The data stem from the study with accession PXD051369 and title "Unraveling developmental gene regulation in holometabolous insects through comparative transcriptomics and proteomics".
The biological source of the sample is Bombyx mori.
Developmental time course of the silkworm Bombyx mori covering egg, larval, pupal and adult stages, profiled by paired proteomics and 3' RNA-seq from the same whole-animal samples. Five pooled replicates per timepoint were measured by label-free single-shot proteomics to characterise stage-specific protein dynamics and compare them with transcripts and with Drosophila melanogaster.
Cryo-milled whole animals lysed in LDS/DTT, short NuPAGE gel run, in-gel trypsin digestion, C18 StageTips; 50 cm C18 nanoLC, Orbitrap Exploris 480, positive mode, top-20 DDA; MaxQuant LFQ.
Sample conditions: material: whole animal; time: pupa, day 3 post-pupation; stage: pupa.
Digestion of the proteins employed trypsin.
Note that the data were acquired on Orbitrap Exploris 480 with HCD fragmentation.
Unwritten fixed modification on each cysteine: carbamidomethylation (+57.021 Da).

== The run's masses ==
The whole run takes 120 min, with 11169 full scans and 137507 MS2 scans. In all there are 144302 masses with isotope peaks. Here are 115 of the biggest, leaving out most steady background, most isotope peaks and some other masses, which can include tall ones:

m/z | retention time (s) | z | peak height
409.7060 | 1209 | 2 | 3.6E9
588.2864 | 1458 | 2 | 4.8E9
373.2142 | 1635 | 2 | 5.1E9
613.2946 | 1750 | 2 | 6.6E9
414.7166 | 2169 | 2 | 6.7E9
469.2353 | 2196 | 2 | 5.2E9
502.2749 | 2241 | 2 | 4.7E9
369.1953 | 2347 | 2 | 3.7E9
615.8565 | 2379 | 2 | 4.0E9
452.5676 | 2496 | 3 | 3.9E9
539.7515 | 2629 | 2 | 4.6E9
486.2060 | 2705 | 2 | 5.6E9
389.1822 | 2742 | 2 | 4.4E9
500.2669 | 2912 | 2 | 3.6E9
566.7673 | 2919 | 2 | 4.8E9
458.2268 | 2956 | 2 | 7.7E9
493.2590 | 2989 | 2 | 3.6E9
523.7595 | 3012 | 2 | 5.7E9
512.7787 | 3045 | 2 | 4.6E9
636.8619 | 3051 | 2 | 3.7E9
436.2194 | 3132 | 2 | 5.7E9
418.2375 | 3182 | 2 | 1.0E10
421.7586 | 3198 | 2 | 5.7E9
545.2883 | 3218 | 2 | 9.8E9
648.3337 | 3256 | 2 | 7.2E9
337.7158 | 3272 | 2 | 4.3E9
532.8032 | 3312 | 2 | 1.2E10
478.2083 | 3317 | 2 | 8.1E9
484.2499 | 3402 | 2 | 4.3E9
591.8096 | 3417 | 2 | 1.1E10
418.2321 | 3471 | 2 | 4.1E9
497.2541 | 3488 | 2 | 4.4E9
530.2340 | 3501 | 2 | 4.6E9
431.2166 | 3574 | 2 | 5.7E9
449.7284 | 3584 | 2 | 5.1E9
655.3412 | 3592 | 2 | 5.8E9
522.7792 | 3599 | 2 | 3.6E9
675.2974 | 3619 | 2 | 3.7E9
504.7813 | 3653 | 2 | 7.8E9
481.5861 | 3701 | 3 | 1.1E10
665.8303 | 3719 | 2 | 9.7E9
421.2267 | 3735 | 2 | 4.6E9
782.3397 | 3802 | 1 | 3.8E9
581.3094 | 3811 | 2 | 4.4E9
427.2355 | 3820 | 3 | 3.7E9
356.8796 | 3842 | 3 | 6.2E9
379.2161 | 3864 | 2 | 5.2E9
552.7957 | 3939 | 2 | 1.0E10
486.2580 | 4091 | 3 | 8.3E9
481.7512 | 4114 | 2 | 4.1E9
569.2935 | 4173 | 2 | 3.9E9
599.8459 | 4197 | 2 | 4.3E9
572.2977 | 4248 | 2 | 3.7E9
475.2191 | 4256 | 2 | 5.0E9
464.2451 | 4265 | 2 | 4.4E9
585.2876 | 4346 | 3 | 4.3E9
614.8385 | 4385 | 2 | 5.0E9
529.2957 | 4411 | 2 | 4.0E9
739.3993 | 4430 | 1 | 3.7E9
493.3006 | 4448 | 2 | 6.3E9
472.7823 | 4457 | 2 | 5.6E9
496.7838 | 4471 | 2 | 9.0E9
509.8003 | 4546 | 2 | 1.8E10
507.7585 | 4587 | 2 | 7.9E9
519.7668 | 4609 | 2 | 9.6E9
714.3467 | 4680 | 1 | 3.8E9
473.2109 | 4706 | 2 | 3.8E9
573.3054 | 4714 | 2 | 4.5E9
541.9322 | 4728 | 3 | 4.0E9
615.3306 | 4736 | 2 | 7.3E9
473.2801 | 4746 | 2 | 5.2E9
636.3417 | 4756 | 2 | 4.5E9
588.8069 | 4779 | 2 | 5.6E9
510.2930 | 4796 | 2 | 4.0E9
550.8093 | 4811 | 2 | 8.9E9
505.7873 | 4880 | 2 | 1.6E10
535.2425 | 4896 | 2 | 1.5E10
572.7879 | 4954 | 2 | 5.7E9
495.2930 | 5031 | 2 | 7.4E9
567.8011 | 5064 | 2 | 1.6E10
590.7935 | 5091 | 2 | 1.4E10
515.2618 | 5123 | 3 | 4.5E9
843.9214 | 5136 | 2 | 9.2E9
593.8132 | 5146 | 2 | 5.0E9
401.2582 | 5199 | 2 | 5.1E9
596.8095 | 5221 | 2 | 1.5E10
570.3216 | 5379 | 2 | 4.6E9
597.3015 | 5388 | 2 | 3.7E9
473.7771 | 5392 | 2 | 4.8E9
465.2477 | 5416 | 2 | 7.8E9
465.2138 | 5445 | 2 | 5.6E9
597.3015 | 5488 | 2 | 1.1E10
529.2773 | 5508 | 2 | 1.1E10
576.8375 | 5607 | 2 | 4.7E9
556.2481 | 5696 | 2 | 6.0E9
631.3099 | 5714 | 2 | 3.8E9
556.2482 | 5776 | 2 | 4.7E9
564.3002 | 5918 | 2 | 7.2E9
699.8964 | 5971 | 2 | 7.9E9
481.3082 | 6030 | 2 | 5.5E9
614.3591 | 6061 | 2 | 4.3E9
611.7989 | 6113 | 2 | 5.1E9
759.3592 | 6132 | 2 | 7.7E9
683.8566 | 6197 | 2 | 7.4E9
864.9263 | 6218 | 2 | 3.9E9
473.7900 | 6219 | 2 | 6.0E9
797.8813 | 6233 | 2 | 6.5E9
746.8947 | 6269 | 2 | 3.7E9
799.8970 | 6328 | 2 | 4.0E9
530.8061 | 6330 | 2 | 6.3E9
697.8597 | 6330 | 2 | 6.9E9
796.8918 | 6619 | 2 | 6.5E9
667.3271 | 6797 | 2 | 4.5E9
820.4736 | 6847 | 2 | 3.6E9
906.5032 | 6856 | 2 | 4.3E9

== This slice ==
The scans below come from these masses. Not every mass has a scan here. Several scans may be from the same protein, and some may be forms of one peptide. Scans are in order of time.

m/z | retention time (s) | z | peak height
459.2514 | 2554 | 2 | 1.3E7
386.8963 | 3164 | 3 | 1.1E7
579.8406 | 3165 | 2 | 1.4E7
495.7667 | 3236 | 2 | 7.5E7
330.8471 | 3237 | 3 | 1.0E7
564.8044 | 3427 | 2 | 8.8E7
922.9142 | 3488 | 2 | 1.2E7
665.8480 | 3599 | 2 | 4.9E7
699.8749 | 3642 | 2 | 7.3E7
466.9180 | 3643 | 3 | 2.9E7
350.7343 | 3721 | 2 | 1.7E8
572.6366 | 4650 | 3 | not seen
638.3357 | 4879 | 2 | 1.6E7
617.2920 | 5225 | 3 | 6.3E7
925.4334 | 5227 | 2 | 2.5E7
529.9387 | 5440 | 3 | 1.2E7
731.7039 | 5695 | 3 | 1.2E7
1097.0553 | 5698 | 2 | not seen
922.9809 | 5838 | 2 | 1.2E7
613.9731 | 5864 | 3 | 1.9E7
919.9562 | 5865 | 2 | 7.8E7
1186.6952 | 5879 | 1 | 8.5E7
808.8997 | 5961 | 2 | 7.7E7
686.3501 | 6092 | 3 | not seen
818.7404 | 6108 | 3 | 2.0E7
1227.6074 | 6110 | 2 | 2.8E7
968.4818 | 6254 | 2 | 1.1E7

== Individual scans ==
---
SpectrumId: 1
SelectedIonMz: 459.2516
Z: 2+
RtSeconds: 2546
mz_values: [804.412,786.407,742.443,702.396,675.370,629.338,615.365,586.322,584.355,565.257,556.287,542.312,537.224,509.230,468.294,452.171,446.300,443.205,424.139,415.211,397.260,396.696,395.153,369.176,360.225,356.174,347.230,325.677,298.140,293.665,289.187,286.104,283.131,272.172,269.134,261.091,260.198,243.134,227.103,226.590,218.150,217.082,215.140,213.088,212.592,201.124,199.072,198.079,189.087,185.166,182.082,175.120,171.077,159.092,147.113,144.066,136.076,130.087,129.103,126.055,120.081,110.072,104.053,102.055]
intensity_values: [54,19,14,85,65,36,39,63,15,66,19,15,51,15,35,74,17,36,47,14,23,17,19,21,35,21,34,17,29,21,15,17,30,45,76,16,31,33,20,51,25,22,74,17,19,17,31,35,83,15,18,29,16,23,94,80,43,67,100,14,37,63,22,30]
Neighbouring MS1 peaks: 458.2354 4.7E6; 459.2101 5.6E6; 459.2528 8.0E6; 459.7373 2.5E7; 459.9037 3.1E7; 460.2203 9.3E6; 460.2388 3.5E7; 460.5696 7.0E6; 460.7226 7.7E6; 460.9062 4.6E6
Peptide call: LENDVSLK (95%)
Assignments:
| m/z | ion |
|---|---|
| 102.06 | imm E |
| 129.10 | y1-H2O |
| 130.09 | y1-NH3 |
| 147.11 | y1 |
| 215.14 | a2 |
| 243.13 | b2 |
| 260.20 | y2 |
| 347.23 | y3 |
| 446.30 | y4 |
| 675.37 | y6 |
| 786.41 | y7-H2O |
| 804.41 | y7 |

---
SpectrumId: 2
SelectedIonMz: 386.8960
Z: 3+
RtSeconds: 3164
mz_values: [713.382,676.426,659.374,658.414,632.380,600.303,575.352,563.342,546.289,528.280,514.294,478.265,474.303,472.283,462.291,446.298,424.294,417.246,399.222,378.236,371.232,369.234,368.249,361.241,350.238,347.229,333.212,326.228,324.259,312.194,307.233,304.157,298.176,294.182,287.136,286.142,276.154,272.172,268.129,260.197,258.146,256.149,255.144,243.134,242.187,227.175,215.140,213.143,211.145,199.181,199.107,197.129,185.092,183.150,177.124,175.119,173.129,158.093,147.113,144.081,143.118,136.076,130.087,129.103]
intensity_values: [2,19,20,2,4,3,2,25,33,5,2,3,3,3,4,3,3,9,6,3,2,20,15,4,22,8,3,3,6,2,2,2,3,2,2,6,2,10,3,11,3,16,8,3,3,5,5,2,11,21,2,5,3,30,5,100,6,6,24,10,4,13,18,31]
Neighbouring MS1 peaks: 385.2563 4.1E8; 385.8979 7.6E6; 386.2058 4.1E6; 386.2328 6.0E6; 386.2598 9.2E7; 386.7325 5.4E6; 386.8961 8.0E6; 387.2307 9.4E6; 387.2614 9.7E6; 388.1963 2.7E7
Against scan 1, the neutral mass is about 241.18 Da heavier. The peaks in common include scan 1's y1, y2, y3 and y4.
Peptide call: IKLENDVSLK (90%)
Assignments:
| m/z | ion |
|---|---|
| 129.10 | y1-H2O |
| 130.09 | y1-NH3 |
| 147.11 | y1 |
| 215.14 | y4-NH3 2+ |
| 242.19 | b2 |
| 260.20 | y2 |
| 347.23 | y3 |
| 446.30 | y4 |
| 514.29 | y9-H2O 2+ |
| 713.38 | b6 |

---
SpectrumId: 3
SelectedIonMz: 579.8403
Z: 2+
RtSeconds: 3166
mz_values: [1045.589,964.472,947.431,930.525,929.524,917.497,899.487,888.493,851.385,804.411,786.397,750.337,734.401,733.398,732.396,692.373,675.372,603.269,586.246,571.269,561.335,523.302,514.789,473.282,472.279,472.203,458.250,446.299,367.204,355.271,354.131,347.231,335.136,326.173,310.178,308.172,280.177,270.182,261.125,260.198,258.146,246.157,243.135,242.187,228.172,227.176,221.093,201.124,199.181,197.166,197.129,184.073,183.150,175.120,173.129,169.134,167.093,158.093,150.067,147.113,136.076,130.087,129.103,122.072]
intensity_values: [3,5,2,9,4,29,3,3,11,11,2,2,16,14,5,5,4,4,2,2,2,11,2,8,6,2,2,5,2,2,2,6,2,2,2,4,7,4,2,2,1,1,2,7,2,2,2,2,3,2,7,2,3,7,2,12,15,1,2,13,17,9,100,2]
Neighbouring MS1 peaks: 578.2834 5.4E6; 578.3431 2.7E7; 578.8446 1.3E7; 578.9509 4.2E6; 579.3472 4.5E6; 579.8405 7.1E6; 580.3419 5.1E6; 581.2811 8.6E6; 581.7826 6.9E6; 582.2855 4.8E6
Same neutral mass as scan 2, at another charge and at about the same time. Shared peaks include that scan's b2, y1, y2, y3 and y4.
Peptide call: IKLENDVSLK (99%)
Assignments:
| m/z | ion |
|---|---|
| 129.10 | y1-H2O |
| 130.09 | y1-NH3 |
| 147.11 | y1 |
| 242.19 | b2 |
| 260.20 | y2 |
| 347.23 | y3 |
| 355.27 | b3 |
| 446.30 | y4 |
| 472.20 | internal LEND |
| 514.79 | y9-NH3 2+ |
| 523.30 | y9 2+ |
| 561.34 | y5 |
| 675.37 | y6 |
| 786.40 | y7-H2O |
| 804.41 | y7 |
| 899.49 | b8 |
| 917.50 | y8 |
| 1045.59 | y9 |

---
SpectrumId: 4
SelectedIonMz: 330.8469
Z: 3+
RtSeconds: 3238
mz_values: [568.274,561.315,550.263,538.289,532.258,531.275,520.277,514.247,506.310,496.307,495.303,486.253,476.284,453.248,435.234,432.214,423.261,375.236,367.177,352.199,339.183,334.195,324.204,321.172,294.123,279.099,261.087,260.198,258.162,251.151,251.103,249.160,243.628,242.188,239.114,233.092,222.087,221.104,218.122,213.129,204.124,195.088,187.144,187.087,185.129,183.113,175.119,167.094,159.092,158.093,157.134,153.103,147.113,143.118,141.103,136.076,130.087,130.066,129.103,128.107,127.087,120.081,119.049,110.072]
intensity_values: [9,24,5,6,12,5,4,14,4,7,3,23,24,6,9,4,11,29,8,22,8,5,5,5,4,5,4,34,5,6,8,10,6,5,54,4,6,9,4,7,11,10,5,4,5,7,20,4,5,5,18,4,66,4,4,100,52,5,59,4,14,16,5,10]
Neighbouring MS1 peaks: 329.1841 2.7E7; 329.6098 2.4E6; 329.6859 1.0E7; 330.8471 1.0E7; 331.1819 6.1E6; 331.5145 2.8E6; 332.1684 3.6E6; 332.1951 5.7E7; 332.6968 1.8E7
Peptide call: THLTDYLK (99%)
Assignments:
| m/z | ion |
|---|---|
| 110.07 | imm H |
| 129.10 | y1-H2O |
| 130.09 | y1-NH3 |
| 136.08 | imm Y |
| 147.11 | y1 |
| 218.12 | b4-H2O 2+ |
| 221.10 | b2-H2O |
| 239.11 | b2 |
| 242.19 | y2-H2O |
| 251.10 | internal DY-CO |
| 251.15 | internal HL |
| 260.20 | y2 |
| 279.10 | internal DY |
| 324.20 | a3 |
| 352.20 | b3 |
| 423.26 | y3 |
| 435.23 | b4-H2O |
| 453.25 | b4 |
| 520.28 | y4-H2O |
| 538.29 | y4 |
| 550.26 | b5-H2O |
| 568.27 | b5 |

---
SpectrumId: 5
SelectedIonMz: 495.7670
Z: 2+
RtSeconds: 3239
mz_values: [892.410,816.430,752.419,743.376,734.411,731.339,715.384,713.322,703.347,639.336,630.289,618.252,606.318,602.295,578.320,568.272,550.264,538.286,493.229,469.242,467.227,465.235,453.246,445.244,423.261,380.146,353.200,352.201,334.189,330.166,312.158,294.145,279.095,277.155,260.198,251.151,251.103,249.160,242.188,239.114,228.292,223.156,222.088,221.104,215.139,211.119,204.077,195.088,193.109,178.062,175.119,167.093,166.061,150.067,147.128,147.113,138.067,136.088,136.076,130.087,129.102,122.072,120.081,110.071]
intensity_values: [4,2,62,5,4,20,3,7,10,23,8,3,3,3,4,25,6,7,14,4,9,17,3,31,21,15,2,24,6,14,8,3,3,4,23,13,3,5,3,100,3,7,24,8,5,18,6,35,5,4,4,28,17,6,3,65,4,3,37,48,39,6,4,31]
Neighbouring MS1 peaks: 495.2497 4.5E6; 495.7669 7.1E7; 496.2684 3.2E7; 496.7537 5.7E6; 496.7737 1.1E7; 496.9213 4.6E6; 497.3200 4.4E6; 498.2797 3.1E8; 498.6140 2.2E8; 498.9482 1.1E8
The same neutral mass as scan 4, at another charge and at about the same time. Shared peaks include that scan's b2, b3, b4, b5, y1, y2, y3 and y4.
Peptide call: THLTDYLK (99%)
Assignments:
| m/z | ion |
|---|---|
| 110.07 | imm H |
| 129.10 | y1-H2O |
| 130.09 | y1-NH3 |
| 136.08 | imm Y |
| 147.11 | y1 |
| 211.12 | a2 |
| 215.14 | internal LT |
| 221.10 | b2-H2O |
| 223.16 | internal HL-CO |
| 239.11 | b2 |
| 242.19 | y2-H2O |
| 249.16 | internal YL-CO |
| 251.15 | internal HL |
| 260.20 | y2 |
| 277.16 | internal YL |
| 312.16 | internal LTD-H2O |
| 330.17 | internal LTD |
| 334.19 | b3-H2O |
| 352.20 | b3 |
| 380.15 | internal TDY |
| 423.26 | y3 |
| 445.24 | y7 2+ |
| 453.25 | b4 |
| 467.23 | internal HLTD |
| 493.23 | internal LTDY |
| 538.29 | y4 |
| 550.26 | b5-H2O |
| 568.27 | b5 |
| 639.34 | y5 |
| 703.35 | a6 |
| 713.32 | b6-H2O |
| 731.34 | b6 |
| 734.41 | y6-H2O |
| 752.42 | y6 |

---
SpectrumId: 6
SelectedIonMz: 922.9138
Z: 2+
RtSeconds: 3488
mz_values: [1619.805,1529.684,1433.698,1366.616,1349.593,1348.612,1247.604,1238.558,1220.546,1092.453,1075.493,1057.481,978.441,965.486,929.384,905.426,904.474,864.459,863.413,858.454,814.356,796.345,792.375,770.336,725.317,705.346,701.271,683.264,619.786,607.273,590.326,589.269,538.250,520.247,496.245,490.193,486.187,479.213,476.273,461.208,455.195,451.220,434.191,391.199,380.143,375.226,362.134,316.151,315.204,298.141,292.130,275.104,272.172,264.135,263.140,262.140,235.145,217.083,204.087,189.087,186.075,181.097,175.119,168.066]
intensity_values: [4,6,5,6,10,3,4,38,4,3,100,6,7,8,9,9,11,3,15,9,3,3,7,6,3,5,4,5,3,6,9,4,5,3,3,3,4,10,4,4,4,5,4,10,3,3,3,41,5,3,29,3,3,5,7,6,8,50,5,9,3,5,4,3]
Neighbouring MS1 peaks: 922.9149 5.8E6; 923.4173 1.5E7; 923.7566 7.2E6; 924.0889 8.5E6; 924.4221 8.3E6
Peptide call: SEVYQYPDASDNTIDK (99%)
Assignments:
| m/z | ion |
|---|---|
| 189.09 | a2 |
| 217.08 | b2 |
| 235.15 | internal VY-CO |
| 262.14 | y2 |
| 263.14 | internal VY |
| 264.14 | internal YQ-CO |
| 292.13 | internal YQ |
| 298.14 | b3-H2O |
| 316.15 | b3 |
| 375.23 | y3 |
| 391.20 | internal VYQ |
| 451.22 | a4 |
| 455.20 | internal YQY |
| 461.21 | b4-H2O |
| 476.27 | y4 |
| 479.21 | b4 |
| 486.19 | internal PDASD |
| 538.25 | y10 2+ |
| 589.27 | b5-H2O |
| 607.27 | b5 |
| 619.79 | y11 2+ |
| 705.35 | y6 |
| 770.34 | b6 |
| 792.38 | y7 |
| 863.41 | y8 |
| 978.44 | y9 |
| 1057.48 | y10-H2O |
| 1075.49 | y10 |
| 1220.55 | y11-H2O |
| 1238.56 | y11 |
| 1348.61 | y12-H2O |
| 1349.59 | y12-NH3 |
| 1366.62 | y12 |
| 1529.68 | y13 |

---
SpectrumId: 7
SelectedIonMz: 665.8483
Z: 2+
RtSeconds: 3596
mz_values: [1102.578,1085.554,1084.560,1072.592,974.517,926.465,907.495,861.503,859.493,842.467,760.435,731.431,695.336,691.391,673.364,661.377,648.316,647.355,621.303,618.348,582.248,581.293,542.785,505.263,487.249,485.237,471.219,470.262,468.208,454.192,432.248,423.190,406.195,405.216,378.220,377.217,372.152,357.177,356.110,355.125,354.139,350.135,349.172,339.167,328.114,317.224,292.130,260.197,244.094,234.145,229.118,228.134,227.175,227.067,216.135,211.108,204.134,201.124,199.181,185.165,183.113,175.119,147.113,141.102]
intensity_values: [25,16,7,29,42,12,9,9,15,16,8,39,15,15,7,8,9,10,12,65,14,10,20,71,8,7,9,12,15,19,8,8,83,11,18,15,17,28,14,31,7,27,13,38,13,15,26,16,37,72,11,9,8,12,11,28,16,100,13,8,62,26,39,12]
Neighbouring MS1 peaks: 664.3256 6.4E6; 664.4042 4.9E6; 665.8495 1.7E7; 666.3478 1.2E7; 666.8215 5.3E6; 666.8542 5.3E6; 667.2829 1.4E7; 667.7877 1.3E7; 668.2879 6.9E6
Peptide call: EVQDQLLVGDSK (99%)
Assignments:
| m/z | ion |
|---|---|
| 147.11 | y1 |
| 199.18 | internal LL-CO |
| 201.12 | a2 |
| 211.11 | b2-H2O |
| 216.14 | y2-H2O |
| 227.18 | internal LL |
| 228.13 | internal VQ |
| 229.12 | b2 |
| 234.15 | y2 |
| 244.09 | internal QD |
| 339.17 | b3-H2O |
| 349.17 | y3 |
| 357.18 | b3 |
| 372.15 | internal QDQ |
| 406.20 | y4 |
| 454.19 | b4-H2O |
| 470.26 | internal DQLL |
| 471.22 | internal VQDQ |
| 485.24 | internal QDQL |
| 487.25 | y5-H2O |
| 505.26 | y5 |
| 542.79 | y10-H2O 2+ |
| 582.25 | b5-H2O |
| 618.35 | y6 |
| 695.34 | b6-H2O |
| 731.43 | y7 |
| 842.47 | y8-NH3 |
| 859.49 | y8 |
| 907.50 | b8-H2O |
| 974.52 | y9 |
| 1084.56 | y10-H2O |
| 1085.55 | y10-NH3 |
| 1102.58 | y10 |

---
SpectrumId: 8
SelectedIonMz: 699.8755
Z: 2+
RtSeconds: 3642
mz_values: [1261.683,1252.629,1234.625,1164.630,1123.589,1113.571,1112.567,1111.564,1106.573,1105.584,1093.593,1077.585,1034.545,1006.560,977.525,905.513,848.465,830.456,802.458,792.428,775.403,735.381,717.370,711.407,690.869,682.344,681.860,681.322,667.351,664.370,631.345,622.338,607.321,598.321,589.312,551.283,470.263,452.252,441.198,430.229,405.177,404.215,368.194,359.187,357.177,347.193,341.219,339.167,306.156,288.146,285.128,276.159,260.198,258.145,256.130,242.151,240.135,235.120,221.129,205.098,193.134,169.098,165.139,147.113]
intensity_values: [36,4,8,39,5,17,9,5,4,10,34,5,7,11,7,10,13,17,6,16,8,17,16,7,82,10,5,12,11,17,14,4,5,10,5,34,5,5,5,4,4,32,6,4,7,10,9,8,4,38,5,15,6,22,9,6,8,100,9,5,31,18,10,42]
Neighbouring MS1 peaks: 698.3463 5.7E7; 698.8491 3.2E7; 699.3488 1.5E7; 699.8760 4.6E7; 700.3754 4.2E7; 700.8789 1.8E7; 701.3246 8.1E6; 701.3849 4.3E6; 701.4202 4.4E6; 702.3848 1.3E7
Peptide call: HPASTIQIFGAEK (99%)
Assignments:
| m/z | ion |
|---|---|
| 147.11 | y1 |
| 169.10 | internal PA |
| 205.10 | internal FG |
| 235.12 | b2 |
| 242.15 | internal IQ |
| 256.13 | internal PAS |
| 258.15 | y2-H2O |
| 276.16 | y2 |
| 288.15 | b3-H2O |
| 306.16 | b3 |
| 347.19 | y3 |
| 357.18 | internal PAST |
| 359.19 | b7-H2O 2+ |
| 368.19 | b7 2+ |
| 404.22 | y4 |
| 405.18 | internal FGAE |
| 430.23 | internal STIQ |
| 470.26 | internal PASTI |
| 551.28 | y5 |
| 589.31 | b6-H2O |
| 598.32 | internal PASTIQ |
| 607.32 | b6 |
| 622.34 | y12-H2O 2+ |
| 631.35 | y12 2+ |
| 664.37 | y6 |
| 690.87 | parent-H2O 2+ |
| 717.37 | b7-H2O |
| 735.38 | b7 |
| 775.40 | y7-NH3 |
| 792.43 | y7 |
| 830.46 | b8-H2O |
| 848.47 | b8 |
| 905.51 | y8 |
| 977.53 | b9-H2O |
| 1006.56 | y9 |
| 1034.55 | b10-H2O |
| 1093.59 | y10 |
| 1105.58 | b11-H2O |
| 1106.57 | b11-NH3 |
| 1123.59 | b11 |
| 1164.63 | y11 |
| 1234.63 | b12-H2O |
| 1252.63 | b12 |
| 1261.68 | y12 |

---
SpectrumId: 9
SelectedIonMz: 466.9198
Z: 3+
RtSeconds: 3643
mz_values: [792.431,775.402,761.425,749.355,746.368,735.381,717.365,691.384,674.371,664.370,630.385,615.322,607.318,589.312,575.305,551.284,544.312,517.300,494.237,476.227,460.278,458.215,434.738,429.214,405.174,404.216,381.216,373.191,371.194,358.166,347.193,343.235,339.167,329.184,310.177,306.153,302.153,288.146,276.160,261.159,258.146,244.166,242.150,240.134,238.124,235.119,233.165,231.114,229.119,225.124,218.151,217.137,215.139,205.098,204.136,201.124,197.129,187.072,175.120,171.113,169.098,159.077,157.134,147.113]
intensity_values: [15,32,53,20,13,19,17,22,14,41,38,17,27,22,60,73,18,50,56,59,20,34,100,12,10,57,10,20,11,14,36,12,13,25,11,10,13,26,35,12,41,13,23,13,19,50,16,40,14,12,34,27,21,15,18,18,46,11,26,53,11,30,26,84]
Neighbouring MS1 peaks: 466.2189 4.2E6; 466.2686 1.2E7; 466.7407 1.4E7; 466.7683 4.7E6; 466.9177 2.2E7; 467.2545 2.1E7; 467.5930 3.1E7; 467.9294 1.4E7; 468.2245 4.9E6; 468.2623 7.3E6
The same neutral mass as scan 8, at another charge and at about the same time. The peaks in common include that scan's b7, y1, y2, y3, y4, y5, y6 and y7.
Peptide call: HPASTIQIFGAEK (99%)
Assignments:
| m/z | ion |
|---|---|
| 147.11 | y1 |
| 159.08 | internal AS |
| 169.10 | internal PA |
| 197.13 | internal TI-H2O |
| 205.10 | internal FG |
| 215.14 | internal TI |
| 233.17 | internal IF-CO |
| 235.12 | b2 |
| 242.15 | internal IQ |
| 258.15 | y2-H2O |
| 261.16 | internal IF |
| 276.16 | y2 |
| 288.15 | b3-H2O |
| 306.15 | b3 |
| 329.18 | y3-H2O |
| 347.19 | y3 |
| 404.22 | y4 |
| 476.23 | b5-H2O |
| 494.24 | b5 |
| 551.28 | y5 |
| 589.31 | b6-H2O |
| 607.32 | b6 |
| 664.37 | y6 |
| 717.37 | b7-H2O |
| 735.38 | b7 |
| 775.40 | y7-NH3 |
| 792.43 | y7 |

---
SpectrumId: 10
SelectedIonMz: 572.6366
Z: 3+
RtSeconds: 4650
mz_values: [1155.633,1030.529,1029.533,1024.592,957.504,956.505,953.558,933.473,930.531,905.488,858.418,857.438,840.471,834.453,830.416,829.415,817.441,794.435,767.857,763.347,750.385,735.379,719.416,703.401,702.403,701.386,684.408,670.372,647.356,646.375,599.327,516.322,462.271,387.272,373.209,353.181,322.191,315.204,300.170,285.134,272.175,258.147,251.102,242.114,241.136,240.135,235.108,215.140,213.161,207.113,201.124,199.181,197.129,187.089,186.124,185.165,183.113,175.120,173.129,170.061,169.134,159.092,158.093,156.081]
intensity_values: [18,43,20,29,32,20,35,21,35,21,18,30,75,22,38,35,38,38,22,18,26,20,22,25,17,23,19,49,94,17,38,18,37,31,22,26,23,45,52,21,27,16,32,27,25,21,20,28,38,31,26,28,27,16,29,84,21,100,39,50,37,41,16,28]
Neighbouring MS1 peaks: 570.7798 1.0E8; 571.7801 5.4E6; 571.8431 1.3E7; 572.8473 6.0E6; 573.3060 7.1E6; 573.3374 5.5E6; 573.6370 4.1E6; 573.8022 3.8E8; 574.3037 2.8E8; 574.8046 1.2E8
Peptide call: KEMTAMALGLAHSLSR (99%)
Assignments:
| m/z | ion |
|---|---|
| 158.09 | y1-NH3 |
| 175.12 | y1 |
| 240.14 | b2-H2O |
| 258.15 | b2 |
| 300.17 | y5 2+ |
| 322.19 | internal LAH |
| 462.27 | y4 |
| 599.33 | y5 |
| 670.37 | y6 |
| 763.35 | b7 |
| 840.47 | y8 |
| 858.42 | b8-H2O |
| 953.56 | y9 |
| 1024.59 | y10 |
| 1155.63 | y11 |

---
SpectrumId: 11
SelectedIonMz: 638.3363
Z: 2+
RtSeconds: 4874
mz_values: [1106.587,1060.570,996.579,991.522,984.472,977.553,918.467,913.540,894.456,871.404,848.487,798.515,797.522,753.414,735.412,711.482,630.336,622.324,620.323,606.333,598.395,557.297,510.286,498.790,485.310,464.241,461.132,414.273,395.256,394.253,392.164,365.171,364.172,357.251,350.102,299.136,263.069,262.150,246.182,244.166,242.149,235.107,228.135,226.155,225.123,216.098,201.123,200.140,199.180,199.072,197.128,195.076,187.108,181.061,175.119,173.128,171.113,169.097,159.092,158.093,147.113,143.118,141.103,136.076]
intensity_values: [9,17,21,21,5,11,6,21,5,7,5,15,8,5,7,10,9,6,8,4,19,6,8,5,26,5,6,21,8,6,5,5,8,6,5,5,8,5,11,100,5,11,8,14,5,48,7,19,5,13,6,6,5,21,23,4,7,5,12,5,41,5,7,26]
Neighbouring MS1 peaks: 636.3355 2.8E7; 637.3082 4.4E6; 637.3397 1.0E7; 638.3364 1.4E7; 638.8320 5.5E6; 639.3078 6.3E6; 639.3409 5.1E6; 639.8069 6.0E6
Peptide call: SQM(ox)DSLLAGLPK (99%)
Assignments:
| m/z | ion |
|---|---|
| 143.12 | internal GL-CO |
| 147.11 | y1 |
| 171.11 | internal GL |
| 173.13 | internal SL-CO |
| 199.07 | b2-NH3 |
| 201.12 | internal SL |
| 216.10 | b2 |
| 226.16 | y2-H2O |
| 242.15 | internal LAG |
| 244.17 | y2 |
| 263.07 | internal M(ox)D |
| 299.14 | b3-CH4SO |
| 350.10 | internal M(ox)DS |
| 357.25 | y3 |
| 414.27 | y4 |
| 461.13 | b4-NH3 |
| 485.31 | y5 |
| 598.40 | y6 |
| 606.33 | parent-CH4SO 2+ |
| 711.48 | y7 |
| 798.52 | y8 |
| 913.54 | y9 |
| 996.58 | y10-CH4SO |
| 1060.57 | y10 |

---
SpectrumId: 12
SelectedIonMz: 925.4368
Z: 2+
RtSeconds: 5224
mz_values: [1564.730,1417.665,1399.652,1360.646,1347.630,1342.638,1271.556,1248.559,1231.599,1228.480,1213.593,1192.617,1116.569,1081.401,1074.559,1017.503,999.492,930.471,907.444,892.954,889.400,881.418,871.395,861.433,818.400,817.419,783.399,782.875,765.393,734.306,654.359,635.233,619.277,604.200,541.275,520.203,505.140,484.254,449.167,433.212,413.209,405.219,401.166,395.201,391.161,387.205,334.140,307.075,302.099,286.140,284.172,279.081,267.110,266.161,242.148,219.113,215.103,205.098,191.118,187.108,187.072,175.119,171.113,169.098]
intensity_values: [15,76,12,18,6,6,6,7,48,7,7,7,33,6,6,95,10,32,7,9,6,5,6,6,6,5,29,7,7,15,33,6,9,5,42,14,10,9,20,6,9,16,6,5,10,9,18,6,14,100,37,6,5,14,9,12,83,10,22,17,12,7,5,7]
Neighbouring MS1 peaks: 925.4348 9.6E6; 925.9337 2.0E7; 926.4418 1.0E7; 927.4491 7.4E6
Peptide call: VDAFGEDVSFELGAEHK (99%)
Assignments:
| m/z | ion |
|---|---|
| 171.11 | internal LG |
| 187.07 | internal DA |
| 187.11 | a2 |
| 191.12 | internal AF-CO |
| 205.10 | internal FG |
| 215.10 | b2 |
| 219.11 | internal AF |
| 266.16 | y2-H2O |
| 267.11 | internal EH |
| 284.17 | y2 |
| 286.14 | b3 |
| 302.10 | internal GED |
| 334.14 | internal DAF |
| 391.16 | internal DAFG |
| 395.20 | y3-H2O |
| 401.17 | internal GEDV |
| 433.21 | b4 |
| 449.17 | internal FGED |
| 484.25 | y4 |
| 541.28 | y5 |
| 619.28 | b6 |
| 654.36 | y6 |
| 734.31 | b7 |
| 765.39 | y7-H2O |
| 782.88 | y14 2+ |
| 783.40 | y7 |
| 930.47 | y8 |
| 999.49 | y9-H2O |
| 1017.50 | y9 |
| 1116.57 | y10 |
| 1213.59 | y11-H2O |
| 1231.60 | y11 |
| 1342.64 | y12-H2O |
| 1360.65 | y12 |
| 1399.65 | y13-H2O |
| 1417.67 | y13 |
| 1564.73 | y14 |

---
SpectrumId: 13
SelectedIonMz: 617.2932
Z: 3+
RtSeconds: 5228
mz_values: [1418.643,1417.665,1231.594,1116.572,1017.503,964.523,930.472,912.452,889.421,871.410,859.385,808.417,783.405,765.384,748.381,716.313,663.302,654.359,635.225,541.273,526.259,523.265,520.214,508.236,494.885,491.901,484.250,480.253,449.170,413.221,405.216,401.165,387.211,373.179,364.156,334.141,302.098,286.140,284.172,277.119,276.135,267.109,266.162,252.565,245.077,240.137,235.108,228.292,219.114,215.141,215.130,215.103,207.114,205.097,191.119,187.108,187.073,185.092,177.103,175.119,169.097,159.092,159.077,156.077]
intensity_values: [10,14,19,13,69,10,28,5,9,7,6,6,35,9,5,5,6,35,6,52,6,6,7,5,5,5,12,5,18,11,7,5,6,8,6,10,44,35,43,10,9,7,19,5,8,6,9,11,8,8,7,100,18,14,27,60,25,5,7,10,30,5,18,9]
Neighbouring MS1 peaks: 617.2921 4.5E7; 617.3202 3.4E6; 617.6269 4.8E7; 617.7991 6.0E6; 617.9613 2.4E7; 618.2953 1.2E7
The same neutral mass as scan 12, at another charge and at about the same time. Shared peaks include that scan's y5, y6, y7, y8, y9, y10, y11 and y13.
Peptide call: VDAFGEDVSFELGAEHK (99%)
Assignments:
| m/z | ion |
|---|---|
| 159.08 | internal DA-CO |
| 177.10 | internal FG-CO |
| 187.07 | internal DA |
| 187.11 | a2 |
| 191.12 | internal AF-CO |
| 205.10 | internal FG |
| 207.11 | y3 2+ |
| 215.10 | b2 |
| 219.11 | internal AF |
| 235.11 | internal SF |
| 245.08 | internal ED |
| 266.16 | y2-H2O |
| 267.11 | internal EH |
| 276.14 | internal AFG |
| 277.12 | internal FE |
| 284.17 | y2 |
| 286.14 | b3 |
| 302.10 | internal GED |
| 334.14 | internal DAF |
| 401.17 | internal GEDV |
| 449.17 | internal FGED |
| 484.25 | y4 |
| 523.27 | y5-H2O |
| 541.27 | y5 |
| 654.36 | y6 |
| 765.38 | y7-H2O |
| 783.41 | y7 |
| 912.45 | y8-H2O |
| 930.47 | y8 |
| 1017.50 | y9 |
| 1116.57 | y10 |
| 1231.59 | y11 |
| 1417.67 | y13 |

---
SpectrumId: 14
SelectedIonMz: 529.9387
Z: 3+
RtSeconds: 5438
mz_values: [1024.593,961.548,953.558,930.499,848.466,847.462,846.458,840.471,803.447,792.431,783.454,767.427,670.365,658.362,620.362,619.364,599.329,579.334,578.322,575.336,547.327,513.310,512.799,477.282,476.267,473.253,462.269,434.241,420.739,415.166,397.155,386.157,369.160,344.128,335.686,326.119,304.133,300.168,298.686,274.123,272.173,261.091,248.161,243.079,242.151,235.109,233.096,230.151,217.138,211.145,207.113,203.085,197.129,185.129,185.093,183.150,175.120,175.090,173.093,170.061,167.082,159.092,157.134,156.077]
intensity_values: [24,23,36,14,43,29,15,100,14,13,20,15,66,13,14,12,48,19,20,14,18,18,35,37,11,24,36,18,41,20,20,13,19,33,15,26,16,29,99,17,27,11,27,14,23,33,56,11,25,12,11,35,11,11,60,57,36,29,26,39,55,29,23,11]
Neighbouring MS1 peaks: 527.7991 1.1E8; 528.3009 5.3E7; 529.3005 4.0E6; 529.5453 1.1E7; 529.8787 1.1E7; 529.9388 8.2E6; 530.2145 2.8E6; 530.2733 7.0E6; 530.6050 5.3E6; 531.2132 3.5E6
Compared with scan 10, the neutral mass is about 128.09 Da lighter. The peaks in common include that scan's y1, y4, y5, y5 2+, y6, y8, y9 and y10.
Peptide call: EMTAMALGLAHSLSR (99%)
Assignments:
| m/z | ion |
|---|---|
| 175.12 | y1 |
| 233.10 | a2 |
| 242.15 | internal ALG |
| 243.08 | b2-H2O |
| 261.09 | b2 |
| 274.12 | internal AMA |
| 300.17 | y5 2+ |
| 304.13 | internal MTA |
| 335.69 | y6 2+ |
| 344.13 | b3-H2O |
| 415.17 | b4-H2O |
| 420.74 | y8 2+ |
| 462.27 | y4 |
| 477.28 | y9 2+ |
| 512.80 | y10 2+ |
| 578.32 | y11 2+ |
| 599.33 | y5 |
| 670.37 | y6 |
| 783.45 | y7 |
| 840.47 | y8 |
| 953.56 | y9 |
| 1024.59 | y10 |

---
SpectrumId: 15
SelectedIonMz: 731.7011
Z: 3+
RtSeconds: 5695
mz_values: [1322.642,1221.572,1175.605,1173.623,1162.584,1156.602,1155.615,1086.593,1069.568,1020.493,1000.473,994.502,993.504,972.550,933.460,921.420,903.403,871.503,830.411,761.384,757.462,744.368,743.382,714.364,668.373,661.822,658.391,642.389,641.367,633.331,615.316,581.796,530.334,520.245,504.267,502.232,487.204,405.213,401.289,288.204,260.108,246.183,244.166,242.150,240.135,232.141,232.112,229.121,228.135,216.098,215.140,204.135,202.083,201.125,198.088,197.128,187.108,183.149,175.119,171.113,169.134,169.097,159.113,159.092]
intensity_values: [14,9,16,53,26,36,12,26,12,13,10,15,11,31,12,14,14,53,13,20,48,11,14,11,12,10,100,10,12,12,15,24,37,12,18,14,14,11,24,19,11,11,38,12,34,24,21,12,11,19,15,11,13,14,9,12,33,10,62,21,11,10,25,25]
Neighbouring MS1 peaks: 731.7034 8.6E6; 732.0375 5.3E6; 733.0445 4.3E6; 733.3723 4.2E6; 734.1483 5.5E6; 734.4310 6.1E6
Peptide call: EKFDLQCVSNTNVQELLR (90%)
Assignments:
| m/z | ion |
|---|---|
| 159.11 | internal VS-CO |
| 169.10 | internal VS-H2O |
| 175.12 | y1 |
| 187.11 | internal VS |
| 198.09 | internal NT-H2O |
| 201.13 | internal DL-CO |
| 202.08 | internal SN |
| 216.10 | internal NT |
| 228.14 | internal VQ |
| 229.12 | internal DL |
| 232.11 | internal CV-CO |
| 240.14 | b2-H2O |
| 242.15 | internal LQ |
| 260.11 | internal CV |
| 288.20 | y2 |
| 401.29 | y3 |
| 405.21 | b3 |
| 502.23 | b4-H2O |
| 520.25 | b4 |
| 530.33 | y4 |
| 615.32 | b5-H2O |
| 633.33 | b5 |
| 641.37 | y5-NH3 |
| 658.39 | y5 |
| 743.38 | b6-H2O |
| 744.37 | b6-NH3 |
| 757.46 | y6 |
| 761.38 | b6 |
| 871.50 | y7 |
| 903.40 | b7-H2O |
| 921.42 | b7 |
| 972.55 | y8 |
| 1020.49 | b8 |
| 1069.57 | y9-NH3 |
| 1086.59 | y9 |
| 1155.62 | y10-H2O |
| 1156.60 | y10-NH3 |
| 1173.62 | y10 |
| 1221.57 | b10 |

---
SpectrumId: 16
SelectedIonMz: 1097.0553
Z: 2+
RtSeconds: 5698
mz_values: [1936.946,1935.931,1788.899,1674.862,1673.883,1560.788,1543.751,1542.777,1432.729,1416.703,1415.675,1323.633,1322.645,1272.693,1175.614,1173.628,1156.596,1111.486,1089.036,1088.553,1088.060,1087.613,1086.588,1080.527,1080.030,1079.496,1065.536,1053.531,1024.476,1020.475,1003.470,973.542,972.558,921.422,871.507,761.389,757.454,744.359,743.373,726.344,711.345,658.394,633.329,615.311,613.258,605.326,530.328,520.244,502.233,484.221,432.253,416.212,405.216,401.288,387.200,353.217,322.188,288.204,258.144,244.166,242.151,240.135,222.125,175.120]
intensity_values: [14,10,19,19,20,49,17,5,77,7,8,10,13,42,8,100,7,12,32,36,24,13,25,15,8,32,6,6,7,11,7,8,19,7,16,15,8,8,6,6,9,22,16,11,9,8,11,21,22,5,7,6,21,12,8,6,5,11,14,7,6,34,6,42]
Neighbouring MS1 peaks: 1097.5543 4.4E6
The same neutral mass as scan 15, at another charge and at about the same time. Recurring here: scan 15's y3, y4, y5, y6, y7, y8, y9 and y10.
Peptide call: EKFDLQCVSNTNVQELLR (99%)
Assignments:
| m/z | ion |
|---|---|
| 175.12 | y1 |
| 240.14 | b2-H2O |
| 242.15 | internal LQ |
| 258.14 | b2 |
| 288.20 | y2 |
| 387.20 | b3-H2O |
| 401.29 | y3 |
| 405.22 | b3 |
| 502.23 | b4-H2O |
| 520.24 | b4 |
| 530.33 | y4 |
| 615.31 | b5-H2O |
| 633.33 | b5 |
| 658.39 | y5 |
| 743.37 | b6-H2O |
| 744.36 | b6-NH3 |
| 757.45 | y6 |
| 761.39 | b6 |
| 871.51 | y7 |
| 921.42 | b7 |
| 972.56 | y8 |
| 1003.47 | b8-NH3 |
| 1020.48 | b8 |
| 1086.59 | y9 |
| 1088.06 | parent-H2O 2+ |
| 1088.55 | parent-NH3 2+ |
| 1156.60 | y10-NH3 |
| 1173.63 | y10 |
| 1272.69 | y11 |
| 1415.68 | y12-NH3 |
| 1432.73 | y12 |
| 1542.78 | y13-H2O |
| 1543.75 | y13-NH3 |
| 1560.79 | y13 |
| 1673.88 | y14 |
| 1788.90 | y15 |

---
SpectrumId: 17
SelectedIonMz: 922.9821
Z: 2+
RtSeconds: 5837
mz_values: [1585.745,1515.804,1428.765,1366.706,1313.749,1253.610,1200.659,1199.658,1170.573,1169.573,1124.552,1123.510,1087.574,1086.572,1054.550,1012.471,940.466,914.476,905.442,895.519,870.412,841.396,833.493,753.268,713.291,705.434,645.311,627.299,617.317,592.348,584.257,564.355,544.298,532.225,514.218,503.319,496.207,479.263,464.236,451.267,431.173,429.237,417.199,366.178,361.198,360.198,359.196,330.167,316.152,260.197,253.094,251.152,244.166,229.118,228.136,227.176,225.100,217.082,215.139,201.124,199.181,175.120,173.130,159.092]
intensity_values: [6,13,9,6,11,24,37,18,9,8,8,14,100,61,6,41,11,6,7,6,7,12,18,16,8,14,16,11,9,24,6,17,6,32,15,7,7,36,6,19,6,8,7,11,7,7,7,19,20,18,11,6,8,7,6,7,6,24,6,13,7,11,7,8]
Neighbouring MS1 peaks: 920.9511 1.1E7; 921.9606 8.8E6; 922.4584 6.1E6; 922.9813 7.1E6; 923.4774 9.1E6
Peptide call: TDLSDILPEDLEEKVK isolated at M+1 (90%)
Assignments:
| m/z | ion |
|---|---|
| 217.08 | b2 |
| 316.15 | internal DLS |
| 330.17 | b3 |
| 417.20 | b4 |
| 429.24 | internal LSDI |
| 503.32 | y4 |
| 514.22 | b5-H2O |
| 532.23 | b5 |
| 584.26 | internal PEDLE |
| 617.32 | a6 |
| 627.30 | b6-H2O |
| 645.31 | b6 |
| 1086.57 | y9 |
| 1087.57 | y9 M+1 |
| 1199.66 | y10 |
| 1200.66 | y10 M+1 |

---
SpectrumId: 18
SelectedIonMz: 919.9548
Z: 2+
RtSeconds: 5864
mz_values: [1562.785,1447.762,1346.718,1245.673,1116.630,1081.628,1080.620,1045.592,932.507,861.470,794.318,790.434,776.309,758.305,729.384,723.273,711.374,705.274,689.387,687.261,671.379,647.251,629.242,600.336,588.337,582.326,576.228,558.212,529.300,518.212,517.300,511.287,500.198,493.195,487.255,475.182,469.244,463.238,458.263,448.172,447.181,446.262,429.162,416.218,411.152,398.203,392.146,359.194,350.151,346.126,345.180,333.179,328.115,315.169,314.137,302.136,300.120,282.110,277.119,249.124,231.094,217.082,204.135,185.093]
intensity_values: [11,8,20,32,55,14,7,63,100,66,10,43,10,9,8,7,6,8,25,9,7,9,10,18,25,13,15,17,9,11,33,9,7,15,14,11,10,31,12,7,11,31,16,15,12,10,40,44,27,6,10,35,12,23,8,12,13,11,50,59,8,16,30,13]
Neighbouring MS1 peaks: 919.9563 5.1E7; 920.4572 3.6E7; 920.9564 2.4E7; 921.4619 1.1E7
Peptide call: FEDTTEALAATTAAIEGK (99%)
Assignments:
| m/z | ion |
|---|---|
| 204.14 | y2 |
| 217.08 | internal DT |
| 249.12 | a2 |
| 277.12 | b2 |
| 302.14 | internal TEA |
| 315.17 | y3-H2O |
| 328.12 | internal EDT-H2O |
| 333.18 | y3 |
| 345.18 | internal AATT |
| 346.13 | internal EDT |
| 392.15 | b3 |
| 446.26 | y4 |
| 475.18 | b4-H2O |
| 493.20 | b4 |
| 517.30 | y5 |
| 576.23 | b5-H2O |
| 588.34 | y6 |
| 671.38 | y7-H2O |
| 689.39 | y7 |
| 705.27 | b6-H2O |
| 776.31 | b7-H2O |
| 790.43 | y8 |
| 794.32 | b7 |
| 861.47 | y9 |
| 932.51 | y10 |
| 1045.59 | y11 |
| 1116.63 | y12 |
| 1245.67 | y13 |
| 1346.72 | y14 |
| 1447.76 | y15 |
| 1562.79 | y16 |

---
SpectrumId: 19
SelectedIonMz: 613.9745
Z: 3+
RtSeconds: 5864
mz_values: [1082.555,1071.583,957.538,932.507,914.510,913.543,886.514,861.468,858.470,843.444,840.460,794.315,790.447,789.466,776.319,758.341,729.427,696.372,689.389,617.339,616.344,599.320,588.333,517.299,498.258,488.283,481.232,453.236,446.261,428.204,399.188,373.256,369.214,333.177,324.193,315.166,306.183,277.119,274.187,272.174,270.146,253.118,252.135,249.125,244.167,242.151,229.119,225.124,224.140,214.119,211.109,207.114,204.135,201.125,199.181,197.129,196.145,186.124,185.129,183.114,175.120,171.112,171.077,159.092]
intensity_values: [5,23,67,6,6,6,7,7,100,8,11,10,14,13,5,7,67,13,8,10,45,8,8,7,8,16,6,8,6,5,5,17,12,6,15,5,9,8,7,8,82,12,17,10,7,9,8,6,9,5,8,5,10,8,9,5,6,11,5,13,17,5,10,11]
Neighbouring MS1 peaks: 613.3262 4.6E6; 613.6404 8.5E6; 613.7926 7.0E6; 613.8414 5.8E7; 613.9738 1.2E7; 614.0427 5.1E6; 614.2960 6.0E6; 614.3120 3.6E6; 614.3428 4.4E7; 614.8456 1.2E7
Peptide call: FEDTTEALAATTAAIEGK isolated at M+1 (90%)
Assignments:
| m/z | ion |
|---|---|
| 186.12 | y2-H2O |
| 204.14 | y2 |
| 249.13 | a2 |
| 277.12 | b2 |
| 315.17 | y3-H2O |
| 333.18 | y3 |
| 446.26 | y4 |
| 517.30 | y5 |
| 588.33 | y6 |
| 689.39 | y7 |
| 794.32 | b7 |
| 861.47 | y9 |
| 932.51 | y10 |

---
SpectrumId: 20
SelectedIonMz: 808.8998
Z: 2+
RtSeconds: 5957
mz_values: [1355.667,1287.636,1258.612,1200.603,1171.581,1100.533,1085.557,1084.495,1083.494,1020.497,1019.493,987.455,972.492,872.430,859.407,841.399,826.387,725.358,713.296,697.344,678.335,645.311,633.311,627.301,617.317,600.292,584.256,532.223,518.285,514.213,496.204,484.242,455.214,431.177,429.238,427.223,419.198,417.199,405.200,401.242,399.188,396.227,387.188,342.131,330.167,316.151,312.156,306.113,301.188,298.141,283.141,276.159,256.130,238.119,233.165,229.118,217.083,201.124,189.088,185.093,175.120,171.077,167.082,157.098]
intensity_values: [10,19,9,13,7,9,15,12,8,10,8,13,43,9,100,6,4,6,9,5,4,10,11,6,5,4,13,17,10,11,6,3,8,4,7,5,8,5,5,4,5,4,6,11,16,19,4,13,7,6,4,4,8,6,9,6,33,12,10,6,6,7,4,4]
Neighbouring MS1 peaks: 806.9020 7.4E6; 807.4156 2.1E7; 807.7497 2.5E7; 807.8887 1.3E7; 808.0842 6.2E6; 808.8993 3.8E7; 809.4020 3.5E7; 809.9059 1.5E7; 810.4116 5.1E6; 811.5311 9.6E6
Peptide call: TDLSDILPEDLEEK (99%)
Assignments:
| m/z | ion |
|---|---|
| 189.09 | a2 |
| 201.12 | internal LS |
| 217.08 | b2 |
| 229.12 | internal DL |
| 276.16 | y2 |
| 298.14 | internal DLS-H2O |
| 312.16 | b3-H2O |
| 316.15 | internal DLS |
| 330.17 | b3 |
| 342.13 | internal PED |
| 387.19 | y3-H2O |
| 399.19 | b4-H2O |
| 405.20 | y3 |
| 417.20 | b4 |
| 429.24 | internal LSDI |
| 431.18 | internal DLSD |
| 455.21 | internal LPED |
| 514.21 | b5-H2O |
| 518.29 | y4 |
| 532.22 | b5 |
| 584.26 | internal PEDLE |
| 617.32 | a6 |
| 627.30 | b6-H2O |
| 633.31 | y5 |
| 645.31 | b6 |
| 713.30 | internal PEDLEE |
| 841.40 | y7-H2O |
| 859.41 | y7 |
| 972.49 | y8 |
| 1200.60 | y10 |
| 1287.64 | y11 |

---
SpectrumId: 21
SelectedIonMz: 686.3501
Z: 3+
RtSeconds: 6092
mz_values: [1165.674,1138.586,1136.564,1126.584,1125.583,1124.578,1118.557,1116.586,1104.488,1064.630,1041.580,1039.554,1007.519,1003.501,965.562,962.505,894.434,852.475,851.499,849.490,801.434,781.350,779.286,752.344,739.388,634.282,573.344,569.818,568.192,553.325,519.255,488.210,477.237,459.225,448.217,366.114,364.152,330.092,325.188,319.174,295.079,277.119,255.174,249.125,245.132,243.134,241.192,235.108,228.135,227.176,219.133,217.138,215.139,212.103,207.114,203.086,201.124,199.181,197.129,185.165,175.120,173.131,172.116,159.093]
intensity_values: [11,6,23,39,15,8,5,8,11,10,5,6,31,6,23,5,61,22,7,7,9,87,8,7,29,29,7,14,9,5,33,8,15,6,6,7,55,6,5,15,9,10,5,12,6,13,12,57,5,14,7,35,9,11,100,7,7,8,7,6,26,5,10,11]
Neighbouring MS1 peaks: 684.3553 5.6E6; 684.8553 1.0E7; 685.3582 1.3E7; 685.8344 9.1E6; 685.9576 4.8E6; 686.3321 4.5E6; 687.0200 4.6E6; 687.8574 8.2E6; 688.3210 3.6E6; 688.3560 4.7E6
Peptide call: M(ox)M(ox)AMAPNLTVLIGEHIGAR (85%); something unlisted (15%)
Assignments:
| m/z | ion |
|---|---|
| 175.12 | y1 |
| 295.08 | b2 |
| 366.11 | b3 |
| 553.33 | y5 |
| 568.19 | b5 |
| 739.39 | y7 |
| 779.29 | b7 |
| 852.48 | y8 |
| 965.56 | y9 |
| 1064.63 | y10 |
| 1165.67 | y11 |
Another precursor seems to contribute: SFELLFDAEGSR, 2+, precursor 685.83. Ions: b2 235.11, y3 319.17, b3 364.15, y4 448.22, b4 477.24, y5 519.26, y6 634.28, y7 781.35, y8 894.43, y9 1007.52, y10 1136.56

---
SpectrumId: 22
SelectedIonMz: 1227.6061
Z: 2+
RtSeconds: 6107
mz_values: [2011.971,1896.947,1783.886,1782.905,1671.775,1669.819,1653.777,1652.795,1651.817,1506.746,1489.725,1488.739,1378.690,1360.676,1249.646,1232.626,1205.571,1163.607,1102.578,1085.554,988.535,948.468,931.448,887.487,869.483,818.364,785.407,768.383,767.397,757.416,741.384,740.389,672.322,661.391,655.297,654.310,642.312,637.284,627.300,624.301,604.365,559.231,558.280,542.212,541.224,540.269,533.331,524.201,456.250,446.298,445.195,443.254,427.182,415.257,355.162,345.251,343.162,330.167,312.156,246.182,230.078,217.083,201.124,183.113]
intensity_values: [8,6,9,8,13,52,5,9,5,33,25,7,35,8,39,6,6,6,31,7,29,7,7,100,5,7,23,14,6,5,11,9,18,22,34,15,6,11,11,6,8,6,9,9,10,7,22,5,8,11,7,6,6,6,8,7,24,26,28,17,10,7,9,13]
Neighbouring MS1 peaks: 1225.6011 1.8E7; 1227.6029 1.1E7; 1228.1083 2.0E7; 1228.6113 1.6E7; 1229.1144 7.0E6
Peptide call: LSEIDNLYQEFNTPEGASTVVK (99%)
Assignments:
| m/z | ion |
|---|---|
| 183.11 | b2-H2O |
| 201.12 | b2 |
| 217.08 | internal SE |
| 230.08 | internal DN |
| 246.18 | y2 |
| 312.16 | b3-H2O |
| 330.17 | b3 |
| 343.16 | internal IDN |
| 345.25 | y3 |
| 355.16 | internal PEGA |
| 415.26 | a4 |
| 443.25 | b4 |
| 445.20 | internal SEID |
| 446.30 | y4 |
| 456.25 | internal IDNL |
| 533.33 | y5 |
| 540.27 | b5-H2O |
| 558.28 | b5 |
| 604.37 | y6 |
| 654.31 | b6-H2O |
| 655.30 | b6-NH3 |
| 661.39 | y7 |
| 672.32 | b6 |
| 757.42 | a7 |
| 767.40 | b7-H2O |
| 768.38 | b7-NH3 |
| 785.41 | b7 |
| 869.48 | y9-H2O |
| 887.49 | y9 |
| 931.45 | b8-NH3 |
| 948.47 | b8 |
| 988.54 | y10 |
| 1085.55 | y11-NH3 |
| 1102.58 | y11 |
| 1205.57 | b10 |
| 1232.63 | y12-NH3 |
| 1249.65 | y12 |
| 1360.68 | y13-H2O |
| 1378.69 | y13 |
| 1488.74 | y14-H2O |
| 1489.73 | y14-NH3 |
| 1506.75 | y14 |
| 1651.82 | y15-H2O |
| 1652.80 | y15-NH3 |
| 1669.82 | y15 |
| 1782.91 | y16 |
| 1896.95 | y17 |
| 2011.97 | y18 |

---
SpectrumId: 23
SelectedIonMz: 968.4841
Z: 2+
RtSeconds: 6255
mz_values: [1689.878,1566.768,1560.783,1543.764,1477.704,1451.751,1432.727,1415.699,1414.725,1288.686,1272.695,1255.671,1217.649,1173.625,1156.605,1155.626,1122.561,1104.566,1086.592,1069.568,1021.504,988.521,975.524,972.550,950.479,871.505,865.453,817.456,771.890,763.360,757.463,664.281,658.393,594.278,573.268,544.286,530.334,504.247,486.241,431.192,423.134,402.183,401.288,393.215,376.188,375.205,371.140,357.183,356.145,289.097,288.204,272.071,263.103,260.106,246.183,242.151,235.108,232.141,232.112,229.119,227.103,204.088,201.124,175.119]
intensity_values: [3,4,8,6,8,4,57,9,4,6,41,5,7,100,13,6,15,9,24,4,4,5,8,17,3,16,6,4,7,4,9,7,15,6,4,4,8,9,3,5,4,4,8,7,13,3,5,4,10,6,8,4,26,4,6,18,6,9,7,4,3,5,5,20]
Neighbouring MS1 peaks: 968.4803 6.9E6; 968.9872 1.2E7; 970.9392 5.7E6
Relative to scan 15, this peptide measures about 257.13 Da lighter. The peaks in common include scan 15's y3, y4, y5, y6, y7, y8, y9 and y10. Moved by the same mass: scan 15's b6 to 504.25 (b4 here), b7 to 664.28 (b5 here).
Peptide call: FDLQCVSNTNVQELLR (99%)
Assignments:
| m/z | ion |
|---|---|
| 175.12 | y1 |
| 201.12 | internal DL-CO |
| 229.12 | internal DL |
| 232.11 | internal CV-CO |
| 235.11 | a2 |
| 242.15 | internal LQ |
| 260.11 | internal CV |
| 263.10 | b2 |
| 288.20 | y2 |
| 289.10 | internal QC |
| 376.19 | b3 |
| 401.29 | y3 |
| 402.18 | internal LQC |
| 486.24 | b4-H2O |
| 504.25 | b4 |
| 530.33 | y4 |
| 658.39 | y5 |
| 664.28 | b5 |
| 757.46 | y6 |
| 771.89 | y13-H2O 2+ |
| 871.51 | y7 |
| 972.55 | y8 |
| 1069.57 | y9-NH3 |
| 1086.59 | y9 |
| 1155.63 | y10-H2O |
| 1156.61 | y10-NH3 |
| 1173.63 | y10 |
| 1255.67 | y11-NH3 |
| 1272.70 | y11 |
| 1414.73 | y12-H2O |
| 1415.70 | y12-NH3 |
| 1432.73 | y12 |
| 1543.76 | y13-NH3 |
| 1560.78 | y13 |

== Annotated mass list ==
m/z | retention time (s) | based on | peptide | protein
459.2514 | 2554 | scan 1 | LENDVSLK | Nucleolar protein 58 (A0A8R2AUZ6)
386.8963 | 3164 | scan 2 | IKLENDVSLK | Nucleolar protein 58 (A0A8R2AUZ6)
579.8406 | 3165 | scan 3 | IKLENDVSLK | Nucleolar protein 58 (A0A8R2AUZ6)
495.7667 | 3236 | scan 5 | THLTDYLK | Nucleolar protein 58 (A0A8R2AUZ6)
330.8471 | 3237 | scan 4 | THLTDYLK | Nucleolar protein 58 (A0A8R2AUZ6)
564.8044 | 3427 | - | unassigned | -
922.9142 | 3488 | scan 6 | SEVYQYPDASDNTIDK | Nucleolar protein 58 (A0A8R2AUZ6)
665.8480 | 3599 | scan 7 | EVQDQLLVGDSK | Nucleolar protein 58 (A0A8R2AUZ6)
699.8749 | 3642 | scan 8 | HPASTIQIFGAEK | Nucleolar protein 58 (A0A8R2AUZ6)
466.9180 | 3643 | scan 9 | HPASTIQIFGAEK | Nucleolar protein 58 (A0A8R2AUZ6)
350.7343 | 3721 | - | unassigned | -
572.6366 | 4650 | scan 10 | KEMTAMALGLAHSLSR | Nucleolar protein 58 (A0A8R2AUZ6)
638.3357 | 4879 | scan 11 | SQM(ox)DSLLAGLPK | Nucleolar protein 58 (A0A8R2AUZ6)
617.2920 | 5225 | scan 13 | VDAFGEDVSFELGAEHK | Nucleolar protein 58 (A0A8R2AUZ6)
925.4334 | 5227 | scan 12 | VDAFGEDVSFELGAEHK | Nucleolar protein 58 (A0A8R2AUZ6)
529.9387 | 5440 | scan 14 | EMTAMALGLAHSLSR | Nucleolar protein 58 (A0A8R2AUZ6)
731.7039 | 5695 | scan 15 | EKFDLQCVSNTNVQELLR | Nucleolar protein 58 (A0A8R2AUZ6)
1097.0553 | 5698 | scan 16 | EKFDLQCVSNTNVQELLR | Nucleolar protein 58 (A0A8R2AUZ6)
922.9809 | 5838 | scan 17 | TDLSDILPEDLEEKVK isolated at M+1 | Nucleolar protein 58 (A0A8R2AUZ6)
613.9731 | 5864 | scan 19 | FEDTTEALAATTAAIEGK isolated at M+1 | Nucleolar protein 58 (A0A8R2AUZ6)
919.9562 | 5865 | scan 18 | FEDTTEALAATTAAIEGK | Nucleolar protein 58 (A0A8R2AUZ6)
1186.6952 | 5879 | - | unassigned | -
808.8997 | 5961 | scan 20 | TDLSDILPEDLEEK | Nucleolar protein 58 (A0A8R2AUZ6)
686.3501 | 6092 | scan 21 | M(ox)M(ox)AMAPNLTVLIGEHIGAR | Nucleolar protein 58 (A0A8R2AUZ6)
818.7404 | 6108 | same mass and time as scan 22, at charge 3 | LSEIDNLYQEFNTPEGASTVVK | Nucleolar protein 58 (A0A8R2AUZ6)
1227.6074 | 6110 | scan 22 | LSEIDNLYQEFNTPEGASTVVK | Nucleolar protein 58 (A0A8R2AUZ6)
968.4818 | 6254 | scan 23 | FDLQCVSNTNVQELLR | Nucleolar protein 58 (A0A8R2AUZ6)

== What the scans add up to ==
- Scans 1, 2, 3, 4, 5, 6, 7, 8, 9, 10, 11, 12, 13, 14, 15, 16, 17, 18, 19, 20, 21, 22 and 23: 17 peptides of Nucleolar protein 58 (101742458, A0A8R2AUZ6). These scans cover residues 22-43, 50-67, 83-94, 101-118, 122-149, 221-236, 270-277, 280-298, 312-324, 373-389, 424-439 and 458-467 of its 529 residues.